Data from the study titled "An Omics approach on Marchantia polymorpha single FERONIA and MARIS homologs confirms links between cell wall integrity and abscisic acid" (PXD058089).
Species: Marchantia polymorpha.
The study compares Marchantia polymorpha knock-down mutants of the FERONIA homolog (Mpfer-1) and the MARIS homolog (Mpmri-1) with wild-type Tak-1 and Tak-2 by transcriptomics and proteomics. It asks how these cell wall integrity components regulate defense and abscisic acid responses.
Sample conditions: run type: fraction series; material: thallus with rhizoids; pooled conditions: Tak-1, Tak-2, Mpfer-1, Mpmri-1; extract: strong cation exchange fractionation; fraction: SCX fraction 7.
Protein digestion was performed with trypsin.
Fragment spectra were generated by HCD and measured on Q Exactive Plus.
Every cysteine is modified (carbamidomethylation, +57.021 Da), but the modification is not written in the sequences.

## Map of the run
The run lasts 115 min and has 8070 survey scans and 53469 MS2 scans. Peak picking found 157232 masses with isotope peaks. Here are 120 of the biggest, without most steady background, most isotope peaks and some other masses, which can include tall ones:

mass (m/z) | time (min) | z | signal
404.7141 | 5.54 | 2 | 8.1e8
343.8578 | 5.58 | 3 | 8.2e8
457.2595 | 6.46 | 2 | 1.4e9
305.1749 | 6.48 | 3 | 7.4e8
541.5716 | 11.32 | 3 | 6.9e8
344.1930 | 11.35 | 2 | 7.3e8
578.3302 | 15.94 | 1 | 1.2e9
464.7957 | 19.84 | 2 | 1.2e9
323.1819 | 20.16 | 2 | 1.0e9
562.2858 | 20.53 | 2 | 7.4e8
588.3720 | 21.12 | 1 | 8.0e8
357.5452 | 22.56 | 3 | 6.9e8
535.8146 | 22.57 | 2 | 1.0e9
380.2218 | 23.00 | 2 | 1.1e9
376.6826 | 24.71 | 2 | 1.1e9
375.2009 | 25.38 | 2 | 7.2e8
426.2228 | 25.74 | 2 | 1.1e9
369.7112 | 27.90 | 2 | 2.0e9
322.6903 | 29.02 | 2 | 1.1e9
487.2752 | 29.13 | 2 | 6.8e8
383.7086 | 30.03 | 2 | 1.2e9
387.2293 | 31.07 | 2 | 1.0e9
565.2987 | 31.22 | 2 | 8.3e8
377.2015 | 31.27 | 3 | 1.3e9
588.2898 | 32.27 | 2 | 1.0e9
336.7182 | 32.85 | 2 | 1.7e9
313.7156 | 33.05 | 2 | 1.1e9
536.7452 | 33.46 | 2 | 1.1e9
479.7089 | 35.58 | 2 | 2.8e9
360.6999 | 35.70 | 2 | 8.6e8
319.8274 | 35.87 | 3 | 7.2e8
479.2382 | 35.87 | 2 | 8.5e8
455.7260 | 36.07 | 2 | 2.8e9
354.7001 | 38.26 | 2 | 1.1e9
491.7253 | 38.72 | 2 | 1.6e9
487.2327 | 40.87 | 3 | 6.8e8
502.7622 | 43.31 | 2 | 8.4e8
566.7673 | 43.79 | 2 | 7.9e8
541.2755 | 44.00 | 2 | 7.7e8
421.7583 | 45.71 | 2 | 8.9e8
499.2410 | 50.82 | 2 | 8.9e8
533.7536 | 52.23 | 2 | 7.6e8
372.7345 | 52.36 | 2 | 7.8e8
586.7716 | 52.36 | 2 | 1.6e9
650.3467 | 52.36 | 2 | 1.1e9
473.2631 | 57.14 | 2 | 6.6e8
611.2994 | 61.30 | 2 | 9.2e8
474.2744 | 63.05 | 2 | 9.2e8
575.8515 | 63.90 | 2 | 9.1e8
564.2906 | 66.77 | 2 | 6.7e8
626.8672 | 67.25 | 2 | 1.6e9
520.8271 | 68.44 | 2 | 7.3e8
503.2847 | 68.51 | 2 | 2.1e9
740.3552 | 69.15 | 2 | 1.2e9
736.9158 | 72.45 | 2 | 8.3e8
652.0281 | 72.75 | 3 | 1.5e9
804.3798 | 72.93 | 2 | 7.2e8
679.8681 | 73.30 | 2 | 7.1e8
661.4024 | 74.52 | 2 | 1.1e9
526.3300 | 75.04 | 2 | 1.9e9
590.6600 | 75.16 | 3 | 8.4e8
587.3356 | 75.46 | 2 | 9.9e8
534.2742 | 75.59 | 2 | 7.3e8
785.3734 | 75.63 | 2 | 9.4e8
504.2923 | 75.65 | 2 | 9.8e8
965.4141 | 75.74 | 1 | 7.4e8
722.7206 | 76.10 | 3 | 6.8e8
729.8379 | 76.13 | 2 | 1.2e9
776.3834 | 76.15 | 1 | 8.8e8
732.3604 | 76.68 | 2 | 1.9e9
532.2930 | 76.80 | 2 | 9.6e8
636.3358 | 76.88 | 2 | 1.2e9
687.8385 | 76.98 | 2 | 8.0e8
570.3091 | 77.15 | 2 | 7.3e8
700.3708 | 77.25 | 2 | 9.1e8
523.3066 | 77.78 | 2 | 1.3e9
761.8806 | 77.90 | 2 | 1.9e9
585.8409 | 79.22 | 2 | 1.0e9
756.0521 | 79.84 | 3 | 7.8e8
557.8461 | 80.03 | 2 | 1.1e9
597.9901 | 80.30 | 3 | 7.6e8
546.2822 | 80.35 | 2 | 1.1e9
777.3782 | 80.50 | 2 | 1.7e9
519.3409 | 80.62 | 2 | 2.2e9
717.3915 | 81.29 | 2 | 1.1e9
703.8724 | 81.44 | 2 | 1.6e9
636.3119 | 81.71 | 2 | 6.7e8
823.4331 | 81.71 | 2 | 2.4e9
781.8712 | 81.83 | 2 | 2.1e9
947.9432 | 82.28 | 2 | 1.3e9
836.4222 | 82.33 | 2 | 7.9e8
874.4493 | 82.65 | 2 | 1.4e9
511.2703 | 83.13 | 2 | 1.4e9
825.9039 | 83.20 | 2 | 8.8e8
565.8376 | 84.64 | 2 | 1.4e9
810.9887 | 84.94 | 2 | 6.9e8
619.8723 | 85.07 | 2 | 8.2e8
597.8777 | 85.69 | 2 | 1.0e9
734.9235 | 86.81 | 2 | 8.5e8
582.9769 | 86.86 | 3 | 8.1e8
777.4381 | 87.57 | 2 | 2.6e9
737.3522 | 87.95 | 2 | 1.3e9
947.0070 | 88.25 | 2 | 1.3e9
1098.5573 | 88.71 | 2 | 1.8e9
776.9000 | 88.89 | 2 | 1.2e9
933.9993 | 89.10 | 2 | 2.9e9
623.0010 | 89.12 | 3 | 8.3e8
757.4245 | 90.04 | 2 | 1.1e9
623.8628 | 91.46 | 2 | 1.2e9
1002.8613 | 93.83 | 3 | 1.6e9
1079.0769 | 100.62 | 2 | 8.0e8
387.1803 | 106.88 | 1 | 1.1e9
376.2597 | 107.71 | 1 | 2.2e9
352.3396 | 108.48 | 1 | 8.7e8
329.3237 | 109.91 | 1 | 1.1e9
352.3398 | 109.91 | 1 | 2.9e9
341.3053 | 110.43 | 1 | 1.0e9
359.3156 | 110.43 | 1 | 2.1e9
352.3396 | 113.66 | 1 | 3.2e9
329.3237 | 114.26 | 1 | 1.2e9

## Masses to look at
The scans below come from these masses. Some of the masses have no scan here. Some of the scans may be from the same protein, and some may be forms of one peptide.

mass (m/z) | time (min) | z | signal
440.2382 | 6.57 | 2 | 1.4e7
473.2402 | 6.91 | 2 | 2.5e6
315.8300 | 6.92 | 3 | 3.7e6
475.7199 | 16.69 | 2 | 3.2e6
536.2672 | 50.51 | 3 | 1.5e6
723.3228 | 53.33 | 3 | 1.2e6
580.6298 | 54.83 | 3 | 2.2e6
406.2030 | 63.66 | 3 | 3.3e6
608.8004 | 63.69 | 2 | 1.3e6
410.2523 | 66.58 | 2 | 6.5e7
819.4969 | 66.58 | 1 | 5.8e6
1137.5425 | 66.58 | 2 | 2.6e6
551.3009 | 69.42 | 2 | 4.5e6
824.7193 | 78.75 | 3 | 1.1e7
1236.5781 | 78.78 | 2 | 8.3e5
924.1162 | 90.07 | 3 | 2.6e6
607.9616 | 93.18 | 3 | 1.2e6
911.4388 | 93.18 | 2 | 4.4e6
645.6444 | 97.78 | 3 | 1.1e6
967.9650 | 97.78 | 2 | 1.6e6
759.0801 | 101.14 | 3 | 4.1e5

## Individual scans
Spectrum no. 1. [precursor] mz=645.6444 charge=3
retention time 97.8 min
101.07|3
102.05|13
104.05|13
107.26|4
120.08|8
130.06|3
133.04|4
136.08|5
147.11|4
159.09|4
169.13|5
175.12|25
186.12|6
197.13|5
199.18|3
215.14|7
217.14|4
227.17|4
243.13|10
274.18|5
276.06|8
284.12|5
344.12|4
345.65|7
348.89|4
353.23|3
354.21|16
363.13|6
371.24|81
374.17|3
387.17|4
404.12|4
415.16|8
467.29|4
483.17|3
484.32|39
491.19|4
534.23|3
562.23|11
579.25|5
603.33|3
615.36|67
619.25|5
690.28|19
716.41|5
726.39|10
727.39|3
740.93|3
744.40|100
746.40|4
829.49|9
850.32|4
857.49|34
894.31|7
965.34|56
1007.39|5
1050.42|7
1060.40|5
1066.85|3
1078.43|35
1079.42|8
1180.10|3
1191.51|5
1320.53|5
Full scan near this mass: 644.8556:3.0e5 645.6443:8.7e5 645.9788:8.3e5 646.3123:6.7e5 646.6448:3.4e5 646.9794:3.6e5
Fragment matches:
ion	m/z
y1	175.12
y2	274.18
y3	371.24
y3++	186.12
y4	484.32
y5	615.36
y6	744.40
y7	857.49
b3	284.12
b4	415.16
b5	562.23
b6	690.28
b7	850.32
b8	965.34
b9	1078.43
b10	1191.51
y3-H2O	353.23
y3-NH3	354.21
y4-NH3	467.29
y6-H2O	726.39
a4	387.17
a5	534.23
internal PV-CO	169.13
internal PV	197.13
internal LL-CO	199.18
internal LE-CO	215.14
internal LL	227.17
internal LE	243.13
internal CD	276.06
internal PDM	344.12
internal LEM	374.17
internal QCD	404.12
internal PDMF	491.19
internal PDMFQ	619.25
immonium Q	101.07
immonium E	102.05
immonium M	104.05
immonium F	120.08
immonium C(cam)	133.04
ID: APDMFQCDLLEMLPVR
Match confidence: 98%

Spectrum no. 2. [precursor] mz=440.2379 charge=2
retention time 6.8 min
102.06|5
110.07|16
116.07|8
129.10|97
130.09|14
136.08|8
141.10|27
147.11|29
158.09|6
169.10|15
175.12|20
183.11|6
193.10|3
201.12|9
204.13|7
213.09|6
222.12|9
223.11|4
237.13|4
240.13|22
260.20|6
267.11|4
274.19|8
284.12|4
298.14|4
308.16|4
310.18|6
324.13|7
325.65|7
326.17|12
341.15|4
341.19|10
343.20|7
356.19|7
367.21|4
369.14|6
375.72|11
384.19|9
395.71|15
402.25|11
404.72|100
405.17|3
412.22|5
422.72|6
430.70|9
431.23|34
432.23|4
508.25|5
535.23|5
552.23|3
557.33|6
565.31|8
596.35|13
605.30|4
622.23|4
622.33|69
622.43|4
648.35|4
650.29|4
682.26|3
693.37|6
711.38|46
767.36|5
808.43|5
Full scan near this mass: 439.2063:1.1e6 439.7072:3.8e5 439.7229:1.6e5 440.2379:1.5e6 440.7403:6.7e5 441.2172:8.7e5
Fragment matches:
ion	m/z
y1	147.11
y2	204.13
y3	341.19
y6	596.35
y7	711.38
y7++	356.19
y8	808.43
y8++	404.72
b2	169.10
b3	284.12
b4	341.15
y1-H2O	129.10
y1-NH3	130.09
a2	141.10
precursor-H2O++	431.23
internal PN[+0.9840]	213.09
internal VH	237.13
internal PN[+0.9840]GVVH	605.30
immonium H	110.07
ID: APN[+0.9840]GVVHGK
Match confidence: 99%

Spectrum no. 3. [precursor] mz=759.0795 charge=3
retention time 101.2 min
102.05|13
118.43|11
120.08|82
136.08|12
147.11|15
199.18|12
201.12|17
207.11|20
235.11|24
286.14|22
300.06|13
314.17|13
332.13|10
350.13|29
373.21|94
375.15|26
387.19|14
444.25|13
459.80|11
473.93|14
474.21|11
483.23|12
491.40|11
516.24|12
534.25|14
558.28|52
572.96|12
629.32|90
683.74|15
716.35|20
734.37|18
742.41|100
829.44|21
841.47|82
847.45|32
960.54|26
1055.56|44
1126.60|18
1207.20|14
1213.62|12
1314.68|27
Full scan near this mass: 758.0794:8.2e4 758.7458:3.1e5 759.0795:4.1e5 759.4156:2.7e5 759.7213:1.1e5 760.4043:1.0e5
Fragment matches:
ion	m/z
y1	147.11
y3	373.21
y4	444.25
y5	558.28
y6	629.32
y7	742.41
y8	841.47
y10	1055.56
y11	1126.60
y12	1213.62
y13	1314.68
b2	235.11
b3	350.13
b5	534.25
b7	734.37
b8	847.45
b9	960.54
b3-H2O	332.13
b5-H2O	516.24
b7-H2O	716.35
b8-H2O	829.44
a2	207.11
internal SL	201.12
internal ADV	286.14
internal DVV	314.17
internal TSAD	375.15
immonium E	102.05
immonium F	120.08
ID: FSDLASLLLTSADVVLANAPEK selected as M+1
Match confidence: 99%

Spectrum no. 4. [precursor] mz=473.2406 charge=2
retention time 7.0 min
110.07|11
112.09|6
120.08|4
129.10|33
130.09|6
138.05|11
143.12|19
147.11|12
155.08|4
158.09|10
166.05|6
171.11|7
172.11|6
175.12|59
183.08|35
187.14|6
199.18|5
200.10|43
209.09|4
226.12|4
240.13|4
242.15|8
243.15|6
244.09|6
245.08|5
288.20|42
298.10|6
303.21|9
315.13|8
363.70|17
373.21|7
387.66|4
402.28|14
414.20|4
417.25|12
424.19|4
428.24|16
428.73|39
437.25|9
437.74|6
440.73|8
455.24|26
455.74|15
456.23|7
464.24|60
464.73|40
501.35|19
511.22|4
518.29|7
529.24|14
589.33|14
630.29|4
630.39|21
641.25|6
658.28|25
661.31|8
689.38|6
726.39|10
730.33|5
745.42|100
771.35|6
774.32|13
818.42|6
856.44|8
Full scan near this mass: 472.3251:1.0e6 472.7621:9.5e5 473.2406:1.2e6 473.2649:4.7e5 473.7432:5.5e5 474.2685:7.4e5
Fragment matches:
ion	m/z
y1	175.12
y2	288.20
y3	417.25
y5	661.31
b3	414.20
b4	529.24
b5	658.28
y1-NH3	158.09
b4-H2O	511.22
b5-NH3	641.25
a5	630.29
precursor-H2O++	464.24
precursor-NH3++	464.73
immonium R-NH3	112.09
ID: QREDELR
Match confidence: 99%
Another precursor seems to contribute: AQDEVVKR, 2+, precursor 472.76. Ions: b2 200.10, y2 303.21, b3 315.13, y3 402.28, y4 501.35, y5 630.39, y6 745.42

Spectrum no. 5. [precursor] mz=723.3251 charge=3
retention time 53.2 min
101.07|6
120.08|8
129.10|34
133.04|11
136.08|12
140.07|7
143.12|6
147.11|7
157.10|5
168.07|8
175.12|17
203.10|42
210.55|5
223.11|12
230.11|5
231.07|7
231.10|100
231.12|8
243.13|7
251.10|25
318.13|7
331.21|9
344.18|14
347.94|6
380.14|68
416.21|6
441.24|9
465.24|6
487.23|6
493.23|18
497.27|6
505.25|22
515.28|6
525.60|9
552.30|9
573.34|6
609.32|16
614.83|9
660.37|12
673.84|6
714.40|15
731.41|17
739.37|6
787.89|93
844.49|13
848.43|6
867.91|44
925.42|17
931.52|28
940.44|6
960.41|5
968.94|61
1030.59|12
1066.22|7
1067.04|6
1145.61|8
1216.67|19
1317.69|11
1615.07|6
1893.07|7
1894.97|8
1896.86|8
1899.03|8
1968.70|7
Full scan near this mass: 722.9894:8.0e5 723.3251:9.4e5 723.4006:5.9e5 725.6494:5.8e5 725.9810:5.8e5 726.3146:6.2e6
Fragment matches:
ion	m/z
y1	175.12
y3	331.21
y10++	552.30
y11++	609.32
y12++	673.84
y13++	739.37
y14++	787.89
y15++	867.91
y16++	925.42
y17++	968.94
b2	231.10
b3	318.13
y9-NH3++	515.28
a2	203.10
internal GV-CO	129.10
internal GV	157.10
immonium C(cam)	133.04
immonium Y	136.08
ID: TESDCPMENGYARPVEGVR selected as M+1
Match confidence: 99%

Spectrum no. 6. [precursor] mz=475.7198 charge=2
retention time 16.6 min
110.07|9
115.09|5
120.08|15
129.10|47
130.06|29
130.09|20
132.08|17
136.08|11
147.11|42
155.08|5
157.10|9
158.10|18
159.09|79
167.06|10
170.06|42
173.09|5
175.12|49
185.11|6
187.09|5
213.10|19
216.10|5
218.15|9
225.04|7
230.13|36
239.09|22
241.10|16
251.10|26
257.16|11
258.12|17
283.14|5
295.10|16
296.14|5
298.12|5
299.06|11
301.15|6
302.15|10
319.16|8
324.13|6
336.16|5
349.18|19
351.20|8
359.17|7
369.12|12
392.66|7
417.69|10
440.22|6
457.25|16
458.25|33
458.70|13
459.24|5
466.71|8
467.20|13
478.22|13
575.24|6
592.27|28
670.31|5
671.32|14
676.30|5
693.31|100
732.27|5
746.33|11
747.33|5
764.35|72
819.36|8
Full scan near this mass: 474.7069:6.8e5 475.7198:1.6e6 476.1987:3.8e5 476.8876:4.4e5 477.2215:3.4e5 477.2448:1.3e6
Fragment matches:
ion	m/z
y1	175.12
y3	349.18
y4	478.22
y5	592.27
y6	693.31
y7	764.35
b2	258.12
b3	359.17
y5-NH3	575.24
y7-H2O	746.33
y7-NH3	747.33
a2	230.13
precursor-H2O++	466.71
precursor-NH3++	467.20
internal AT-H2O	155.08
internal AT	173.09
internal TN	216.10
immonium W	159.09
ID: WATNESSR
Match confidence: 99%

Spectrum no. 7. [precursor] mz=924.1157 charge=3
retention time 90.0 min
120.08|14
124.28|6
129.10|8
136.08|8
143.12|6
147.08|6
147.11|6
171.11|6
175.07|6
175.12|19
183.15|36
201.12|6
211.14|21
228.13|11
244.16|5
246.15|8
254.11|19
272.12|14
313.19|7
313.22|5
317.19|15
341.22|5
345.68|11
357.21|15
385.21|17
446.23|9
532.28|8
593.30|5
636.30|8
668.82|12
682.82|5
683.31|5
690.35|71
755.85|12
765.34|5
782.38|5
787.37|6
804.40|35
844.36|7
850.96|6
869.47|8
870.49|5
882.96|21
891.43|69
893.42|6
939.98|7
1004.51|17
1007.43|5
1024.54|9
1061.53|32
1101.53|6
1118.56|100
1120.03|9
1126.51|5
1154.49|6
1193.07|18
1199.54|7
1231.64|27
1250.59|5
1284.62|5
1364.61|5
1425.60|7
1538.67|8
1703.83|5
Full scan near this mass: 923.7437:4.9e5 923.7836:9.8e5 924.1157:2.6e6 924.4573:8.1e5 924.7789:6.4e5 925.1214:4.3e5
Fragment matches:
ion	m/z
y1	175.12
y2	246.15
y3	317.19
y4	446.23
y5	593.30
y6	690.35
y6++	345.68
y7	804.40
y8	891.43
y9	1004.51
y10	1061.53
y11	1118.56
y12	1231.64
y22++	1193.07
b2	175.07
b3	272.12
b4	385.21
b5	532.28
b13	1425.60
y7-NH3	787.37
y11-NH3	1101.53
b3-H2O	254.11
a2	147.08
a4	357.21
internal GL-CO	143.12
internal GL	171.11
internal PI-CO	183.15
internal LS	201.12
internal PI	211.14
internal LGG	228.13
internal GLLG	341.22
internal PIFYD	636.30
internal PIFYDE	765.34
immonium F	120.08
immonium Y	136.08
ID: SSPIFYDEKGEDGLLGGLSNPFEAAR selected as M+1
Match confidence: 99%

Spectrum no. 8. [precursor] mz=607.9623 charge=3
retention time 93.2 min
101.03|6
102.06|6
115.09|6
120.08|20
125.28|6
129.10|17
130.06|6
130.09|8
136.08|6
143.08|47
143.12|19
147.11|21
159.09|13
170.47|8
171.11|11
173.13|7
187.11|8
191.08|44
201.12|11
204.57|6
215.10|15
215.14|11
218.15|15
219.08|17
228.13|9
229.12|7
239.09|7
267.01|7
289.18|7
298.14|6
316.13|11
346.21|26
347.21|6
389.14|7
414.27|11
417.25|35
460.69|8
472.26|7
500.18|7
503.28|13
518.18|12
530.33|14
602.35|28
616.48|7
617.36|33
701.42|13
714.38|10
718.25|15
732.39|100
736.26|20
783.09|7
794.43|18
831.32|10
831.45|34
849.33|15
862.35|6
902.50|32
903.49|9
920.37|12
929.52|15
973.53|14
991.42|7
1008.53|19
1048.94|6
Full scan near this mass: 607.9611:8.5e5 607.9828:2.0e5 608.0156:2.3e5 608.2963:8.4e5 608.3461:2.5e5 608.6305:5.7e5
Fragment matches:
ion	m/z
y1	147.11
y2	218.15
y3	289.18
y4	346.21
y5	417.25
y6	530.33
y7	617.36
y8	732.39
y9	831.45
y10	902.50
y11	973.53
b2	219.08
b6	736.26
b7	849.33
b8	920.37
b9	991.42
y1-H2O	129.10
y1-NH3	130.09
y2-NH3	201.12
y8-H2O	714.38
b6-H2O	718.25
a2	191.08
internal AA-CO	115.09
internal AA	143.08
internal AV-CO	143.12
internal AV	171.11
internal VD-CO	187.11
internal VD	215.10
internal WE	316.13
internal SDW	389.14
internal SDWE	518.18
immonium E	102.06
immonium W	159.09
ID: SMSDWELAAVDSLAGAAK
Match confidence: 99%

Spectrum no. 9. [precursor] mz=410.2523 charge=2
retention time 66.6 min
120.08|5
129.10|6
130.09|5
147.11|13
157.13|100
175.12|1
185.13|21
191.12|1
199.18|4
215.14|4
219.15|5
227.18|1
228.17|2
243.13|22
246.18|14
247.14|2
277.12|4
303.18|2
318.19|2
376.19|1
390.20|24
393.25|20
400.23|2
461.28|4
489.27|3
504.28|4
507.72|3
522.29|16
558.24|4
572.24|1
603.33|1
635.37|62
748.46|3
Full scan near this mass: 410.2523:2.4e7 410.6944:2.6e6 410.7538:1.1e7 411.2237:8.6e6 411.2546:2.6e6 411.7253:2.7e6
Fragment matches:
ion	m/z
y1	147.11
y2	246.18
y3	393.25
y4	522.29
y5	635.37
y5++	318.19
y6	748.46
b2	185.13
y1-H2O	129.10
y1-NH3	130.09
y2-H2O	228.17
y4-H2O	504.28
a2	157.13
internal II-CO	199.18
internal IE-CO	215.14
internal FV-CO	219.15
internal II	227.18
internal IE	243.13
internal FV	247.14
internal EF	277.12
internal EFV	376.19
internal IEF	390.20
internal IEFV	489.27
immonium F	120.08
ID: AIIEFVK
Match confidence: 99%

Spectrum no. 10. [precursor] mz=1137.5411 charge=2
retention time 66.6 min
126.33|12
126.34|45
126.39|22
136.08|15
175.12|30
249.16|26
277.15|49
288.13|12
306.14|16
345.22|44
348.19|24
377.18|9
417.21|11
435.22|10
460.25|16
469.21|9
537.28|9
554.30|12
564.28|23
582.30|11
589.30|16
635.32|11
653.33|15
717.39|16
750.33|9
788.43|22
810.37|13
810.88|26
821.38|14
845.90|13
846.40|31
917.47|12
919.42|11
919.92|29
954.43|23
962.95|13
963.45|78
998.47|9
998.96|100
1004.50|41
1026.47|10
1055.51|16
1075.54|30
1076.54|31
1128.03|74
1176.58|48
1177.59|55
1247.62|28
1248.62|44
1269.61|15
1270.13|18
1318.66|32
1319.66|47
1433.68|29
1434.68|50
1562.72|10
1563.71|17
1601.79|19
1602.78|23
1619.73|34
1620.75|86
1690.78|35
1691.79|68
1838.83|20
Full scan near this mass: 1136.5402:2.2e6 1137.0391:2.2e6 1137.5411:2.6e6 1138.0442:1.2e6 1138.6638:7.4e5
Fragment matches:
ion	m/z
y1	175.12
y3	345.22
y4	460.25
y5	589.30
y6	717.39
y7	788.43
y8	917.47
y9	1004.50
y10	1075.54
y11	1176.58
y12	1247.62
y13	1318.66
y14	1433.68
y15	1562.72
y16	1619.73
y16++	810.37
y17	1690.78
y17++	845.90
y18++	919.42
y19++	962.95
y20++	998.47
b2	277.15
b3	348.19
b4	435.22
b5	582.30
b6	653.33
b9	954.43
b4-H2O	417.21
b5-H2O	564.28
b6-H2O	635.32
b8-H2O	821.38
a2	249.16
a5	554.30
precursor-NH3++	1128.03
internal ASF-H2O	288.13
internal ASF	306.14
internal ASFA	377.18
immonium Y	136.08
y16++ 13C	810.88
y17++ 13C	846.40
y18++ 13C	919.92
y10 13C	1076.54
y11 13C	1177.59
y12 13C	1248.62
y13 13C	1319.66
y14 13C	1434.68
y16 13C	1620.75
y17 13C	1691.79
ID: YLASFAGEDAATASEAKEDAVR selected as M+2
Match confidence: 99%

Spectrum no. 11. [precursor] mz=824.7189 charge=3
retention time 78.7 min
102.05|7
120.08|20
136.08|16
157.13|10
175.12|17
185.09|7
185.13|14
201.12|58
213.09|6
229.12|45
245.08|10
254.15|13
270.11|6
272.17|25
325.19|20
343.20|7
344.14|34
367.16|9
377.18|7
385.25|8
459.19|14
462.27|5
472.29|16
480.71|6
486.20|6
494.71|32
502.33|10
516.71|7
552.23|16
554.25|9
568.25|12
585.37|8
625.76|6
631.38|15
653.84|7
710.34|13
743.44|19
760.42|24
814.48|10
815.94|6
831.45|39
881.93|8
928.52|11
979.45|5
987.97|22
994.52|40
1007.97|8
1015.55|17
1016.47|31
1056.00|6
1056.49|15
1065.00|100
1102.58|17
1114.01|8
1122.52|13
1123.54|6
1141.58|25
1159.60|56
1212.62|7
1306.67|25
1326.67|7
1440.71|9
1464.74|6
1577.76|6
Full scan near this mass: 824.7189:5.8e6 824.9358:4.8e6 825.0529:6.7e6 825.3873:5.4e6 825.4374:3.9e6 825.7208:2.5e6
Fragment matches:
ion	m/z
y1	175.12
y4	502.33
y5	631.38
y6	760.42
y7	831.45
y8	994.52
y9	1141.58
y10	1212.62
y11	1326.67
y12	1440.71
y13	1577.76
y15++	881.93
y17++	987.97
y18++	1016.47
y19++	1065.00
y19+++	710.34
y20++	1122.52
b2	229.12
b3	344.14
y17-NH3++	979.45
y18-NH3++	1007.97
y19-H2O++	1056.00
y19-NH3++	1056.49
y20-NH3++	1114.01
a2	201.12
internal DP-CO	185.09
internal DP	213.09
internal ED	245.08
internal DPG	270.11
internal DPGP	367.16
immonium E	102.05
immonium F	120.08
immonium Y	136.08
ID: VEDPGPDNAHNNAFYAEETLLR
Match confidence: 99%
Another precursor seems to contribute: ALSAFGSSNAGTISLPR, 2+, precursor 824.94. Ions: b2 185.13, y2 272.17, b4 343.20, y3 385.25, y4 472.29, y5 585.37, y7 743.44, y8 814.48, y9 928.52, y10 1015.55, y11 1102.58, y12 1159.60, y13 1306.67, y15 1464.74

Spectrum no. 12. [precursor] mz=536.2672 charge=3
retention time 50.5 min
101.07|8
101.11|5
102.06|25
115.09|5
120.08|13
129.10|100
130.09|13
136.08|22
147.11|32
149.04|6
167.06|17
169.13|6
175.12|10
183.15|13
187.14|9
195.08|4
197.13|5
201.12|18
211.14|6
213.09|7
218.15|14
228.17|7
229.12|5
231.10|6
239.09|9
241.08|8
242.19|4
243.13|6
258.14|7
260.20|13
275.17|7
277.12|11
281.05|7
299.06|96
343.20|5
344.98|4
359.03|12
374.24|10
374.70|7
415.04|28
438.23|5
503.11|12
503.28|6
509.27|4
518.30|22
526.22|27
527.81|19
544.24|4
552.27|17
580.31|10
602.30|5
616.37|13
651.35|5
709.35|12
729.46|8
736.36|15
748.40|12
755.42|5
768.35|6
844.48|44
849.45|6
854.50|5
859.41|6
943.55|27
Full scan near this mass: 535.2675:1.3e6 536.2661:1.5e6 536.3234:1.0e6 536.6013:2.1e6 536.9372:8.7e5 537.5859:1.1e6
Fragment matches:
ion	m/z
y1	175.12
y4	552.27
y5	651.35
y6	748.40
y6++	374.70
b2	242.19
b7	859.41
a1	101.11
immonium E	102.06
immonium F	120.08
ID: KLEEETEPVTFER
Match confidence: 90%

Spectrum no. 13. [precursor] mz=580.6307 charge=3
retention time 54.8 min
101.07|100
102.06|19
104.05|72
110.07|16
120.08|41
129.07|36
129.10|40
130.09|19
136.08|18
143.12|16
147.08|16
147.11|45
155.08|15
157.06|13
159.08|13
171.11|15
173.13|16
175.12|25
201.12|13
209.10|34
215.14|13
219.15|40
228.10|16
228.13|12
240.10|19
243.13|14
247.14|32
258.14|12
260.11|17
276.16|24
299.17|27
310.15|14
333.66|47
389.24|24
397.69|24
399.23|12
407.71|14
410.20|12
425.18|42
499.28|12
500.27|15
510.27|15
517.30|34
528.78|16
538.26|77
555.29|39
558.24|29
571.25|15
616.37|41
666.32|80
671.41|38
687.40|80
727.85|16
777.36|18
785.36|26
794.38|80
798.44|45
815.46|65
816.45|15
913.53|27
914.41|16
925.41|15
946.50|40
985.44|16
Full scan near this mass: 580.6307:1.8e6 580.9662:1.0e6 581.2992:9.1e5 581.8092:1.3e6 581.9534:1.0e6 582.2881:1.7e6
Fragment matches:
ion	m/z
y1	147.11
y2	276.16
y3	389.24
y4	517.30
y5	616.37
y6	687.40
y7	815.46
y8	946.50
b2	209.10
b3	310.15
b4	425.18
b5	538.26
b6	666.32
b6++	333.66
b7	794.38
b7++	397.69
b8	925.41
y1-H2O	129.10
y1-NH3	130.09
y2-H2O	258.14
y4-H2O	499.28
y4-NH3	500.27
y7-NH3	798.44
y7-H2O++	399.23
y9-H2O++	528.78
a5	510.27
internal AV-CO	143.12
internal AV	171.11
internal IE-CO	215.14
internal VQ	228.13
internal IE	243.13
internal QM	260.11
internal QAV	299.17
immonium Q	101.07
immonium E	102.06
immonium M	104.05
immonium H	110.07
ID: AHTDLQQMQAVQIEK
Match confidence: 99%

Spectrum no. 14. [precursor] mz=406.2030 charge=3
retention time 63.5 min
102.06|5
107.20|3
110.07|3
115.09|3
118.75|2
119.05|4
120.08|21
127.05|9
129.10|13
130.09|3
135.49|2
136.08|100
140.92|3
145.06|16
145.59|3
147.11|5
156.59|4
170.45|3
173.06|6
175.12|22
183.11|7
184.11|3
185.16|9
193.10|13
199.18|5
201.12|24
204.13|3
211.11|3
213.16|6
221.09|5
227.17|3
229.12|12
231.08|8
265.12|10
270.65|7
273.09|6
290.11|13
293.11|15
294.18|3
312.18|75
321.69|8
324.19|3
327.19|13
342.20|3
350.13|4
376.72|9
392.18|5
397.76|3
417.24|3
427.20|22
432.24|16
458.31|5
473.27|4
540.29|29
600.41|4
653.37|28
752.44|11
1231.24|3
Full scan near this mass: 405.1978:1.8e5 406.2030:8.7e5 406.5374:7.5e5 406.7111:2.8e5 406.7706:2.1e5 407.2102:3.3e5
Fragment matches:
ion	m/z
y1	175.12
y2	312.18
y2++	156.59
y3	427.20
y4	540.29
y4++	270.65
y5	653.37
y5++	327.19
y6	752.44
y6++	376.72
b2	173.06
y7-H2O++	432.24
a2	145.06
internal VL-CO	185.16
internal GY-CO	193.10
internal LL-CO	199.18
internal EV-CO	201.12
internal EV-H2O	211.11
internal VL	213.16
internal GY	221.09
internal LL	227.17
internal EV	229.12
internal YE-CO	265.12
internal YE	293.11
internal EVL-H2O	324.19
internal EVL	342.20
internal GYE	350.13
internal YEV	392.18
immonium E	102.06
immonium H	110.07
immonium Y	136.08
ID: DGYEVLLDHR
Match confidence: 99%

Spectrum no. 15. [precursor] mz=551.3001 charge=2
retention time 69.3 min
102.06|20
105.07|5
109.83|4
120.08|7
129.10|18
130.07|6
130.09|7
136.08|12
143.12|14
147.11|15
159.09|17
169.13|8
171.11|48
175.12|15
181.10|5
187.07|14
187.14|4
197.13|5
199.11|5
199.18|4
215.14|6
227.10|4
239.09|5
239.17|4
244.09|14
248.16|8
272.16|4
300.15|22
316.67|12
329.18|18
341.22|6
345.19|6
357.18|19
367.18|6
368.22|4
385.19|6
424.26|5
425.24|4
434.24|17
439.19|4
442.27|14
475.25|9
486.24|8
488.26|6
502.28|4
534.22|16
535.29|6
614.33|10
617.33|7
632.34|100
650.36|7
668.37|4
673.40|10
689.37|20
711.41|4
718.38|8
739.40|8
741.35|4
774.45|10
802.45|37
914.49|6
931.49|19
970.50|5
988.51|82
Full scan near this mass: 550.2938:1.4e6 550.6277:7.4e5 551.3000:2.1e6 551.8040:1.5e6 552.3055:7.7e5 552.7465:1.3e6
Fragment matches:
ion	m/z
y1	147.11
y2	248.16
y3	434.24
y4	535.29
y5	632.34
y5++	316.67
y7	802.45
y8	931.49
y9	988.51
b2	171.11
b3	300.15
b4	357.18
b7	668.37
y1-H2O	129.10
y1-NH3	130.09
y5-H2O	614.33
y9-H2O	970.50
a2	143.12
a3	272.16
a4	329.18
internal PT-H2O	181.10
internal GE	187.07
internal PT	199.11
internal GEG	244.09
internal PTW-H2O	367.18
internal PTW	385.19
internal PTWT	486.24
immonium E	102.06
immonium W	159.09
ID: IGEGLPTWTK
Match confidence: 99%

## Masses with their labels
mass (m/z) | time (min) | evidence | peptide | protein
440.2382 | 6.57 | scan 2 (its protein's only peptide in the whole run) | APN[+0.9840]GVVHGK | anthranilate synthase (A0A176WQ25) (rests on one peptide)
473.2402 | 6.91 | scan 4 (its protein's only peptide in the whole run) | QREDELR | Secretory carrier-associated membrane protein (A0A2R6WV43) (rests on one peptide)
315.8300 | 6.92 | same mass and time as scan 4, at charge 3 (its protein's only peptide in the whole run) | QREDELR | Secretory carrier-associated membrane protein (A0A2R6WV43) (rests on one peptide)
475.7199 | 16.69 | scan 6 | WATNESSR | RBR-type E3 ubiquitin transferase (A0A176WDC5)
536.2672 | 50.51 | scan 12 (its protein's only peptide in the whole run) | KLEEETEPVTFER | HTH cro/C1-type domain-containing protein (A0A176WNV5) (rests on one peptide)
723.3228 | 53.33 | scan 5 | TESDCPMENGYARPVEGVR selected as M+1 | Amine oxidase (A0A176W1A2)
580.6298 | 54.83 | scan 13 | AHTDLQQMQAVQIEK | RBR-type E3 ubiquitin transferase (A0A176WDC5)
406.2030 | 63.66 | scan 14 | DGYEVLLDHR | ATP synthase mitochondrial F1 complex assembly factor 2 (A0AAF6B1B4)
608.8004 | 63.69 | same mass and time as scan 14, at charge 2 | DGYEVLLDHR | ATP synthase mitochondrial F1 complex assembly factor 2 (A0AAF6B1B4)
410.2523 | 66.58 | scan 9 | AIIEFVK | Eukaryotic translation initiation factor 3 subunit M (A0A176WJM5)
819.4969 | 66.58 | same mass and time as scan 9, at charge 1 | AIIEFVK | Eukaryotic translation initiation factor 3 subunit M (A0A176WJM5)
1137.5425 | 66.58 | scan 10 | YLASFAGEDAATASEAKEDAVR selected as M+2 | Eukaryotic translation initiation factor 3 subunit M (A0A176WJM5)
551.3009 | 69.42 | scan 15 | IGEGLPTWTK | Amine oxidase (A0A176W1A2)
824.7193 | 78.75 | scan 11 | VEDPGPDNAHNNAFYAEETLLR | Amine oxidase (A0A176W1A2)
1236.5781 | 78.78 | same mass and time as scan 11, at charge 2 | VEDPGPDNAHNNAFYAEETLLR | Amine oxidase (A0A176W1A2)
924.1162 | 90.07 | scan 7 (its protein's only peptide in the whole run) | SSPIFYDEKGEDGLLGGLSNPFEAAR selected as M+1 | anthranilate synthase (A0A176WQ25) (rests on one peptide)
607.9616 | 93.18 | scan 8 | SMSDWELAAVDSLAGAAK | ATP synthase mitochondrial F1 complex assembly factor 2 (A0AAF6B1B4)
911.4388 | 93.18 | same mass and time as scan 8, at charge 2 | SMSDWELAAVDSLAGAAK | ATP synthase mitochondrial F1 complex assembly factor 2 (A0AAF6B1B4)
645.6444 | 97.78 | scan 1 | APDMFQCDLLEMLPVR | Eukaryotic translation initiation factor 3 subunit M (A0A176WJM5)
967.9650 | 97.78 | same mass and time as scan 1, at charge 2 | APDMFQCDLLEMLPVR | Eukaryotic translation initiation factor 3 subunit M (A0A176WJM5)
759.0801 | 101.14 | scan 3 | FSDLASLLLTSADVVLANAPEK selected as M+1 | Eukaryotic translation initiation factor 3 subunit M (A0A176WJM5)

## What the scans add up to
- Scans 1, 3, 9 and 10: 4 peptides of Eukaryotic translation initiation factor 3 subunit M (AXG93_4123s1330, A0A176WJM5). These scans cover residues 53-74 and 258-302 of its 464 residues.
- Scans 2 and 7: 2 peptides of anthranilate synthase (AXG93_1550s1130, A0A176WQ25). These scans cover residues 172-206 of its 285 residues.
- Scans 5, 11 and 15: 3 peptides of Amine oxidase (AXG93_1712s1460, A0A176W1A2). These scans cover residues 278-296, 585-606 and 692-701 of its 789 residues.
- Scans 6 and 13: 2 peptides of RBR-type E3 ubiquitin transferase (AXG93_1629s1080, A0A176WDC5). These scans cover residues 389-396 and 399-413 of its 535 residues.
- Scans 8 and 14: 2 peptides of ATP synthase mitochondrial F1 complex assembly factor 2 (Mp_3g16040, A0AAF6B1B4). These scans cover residues 66-75 and 204-221 of its 284 residues.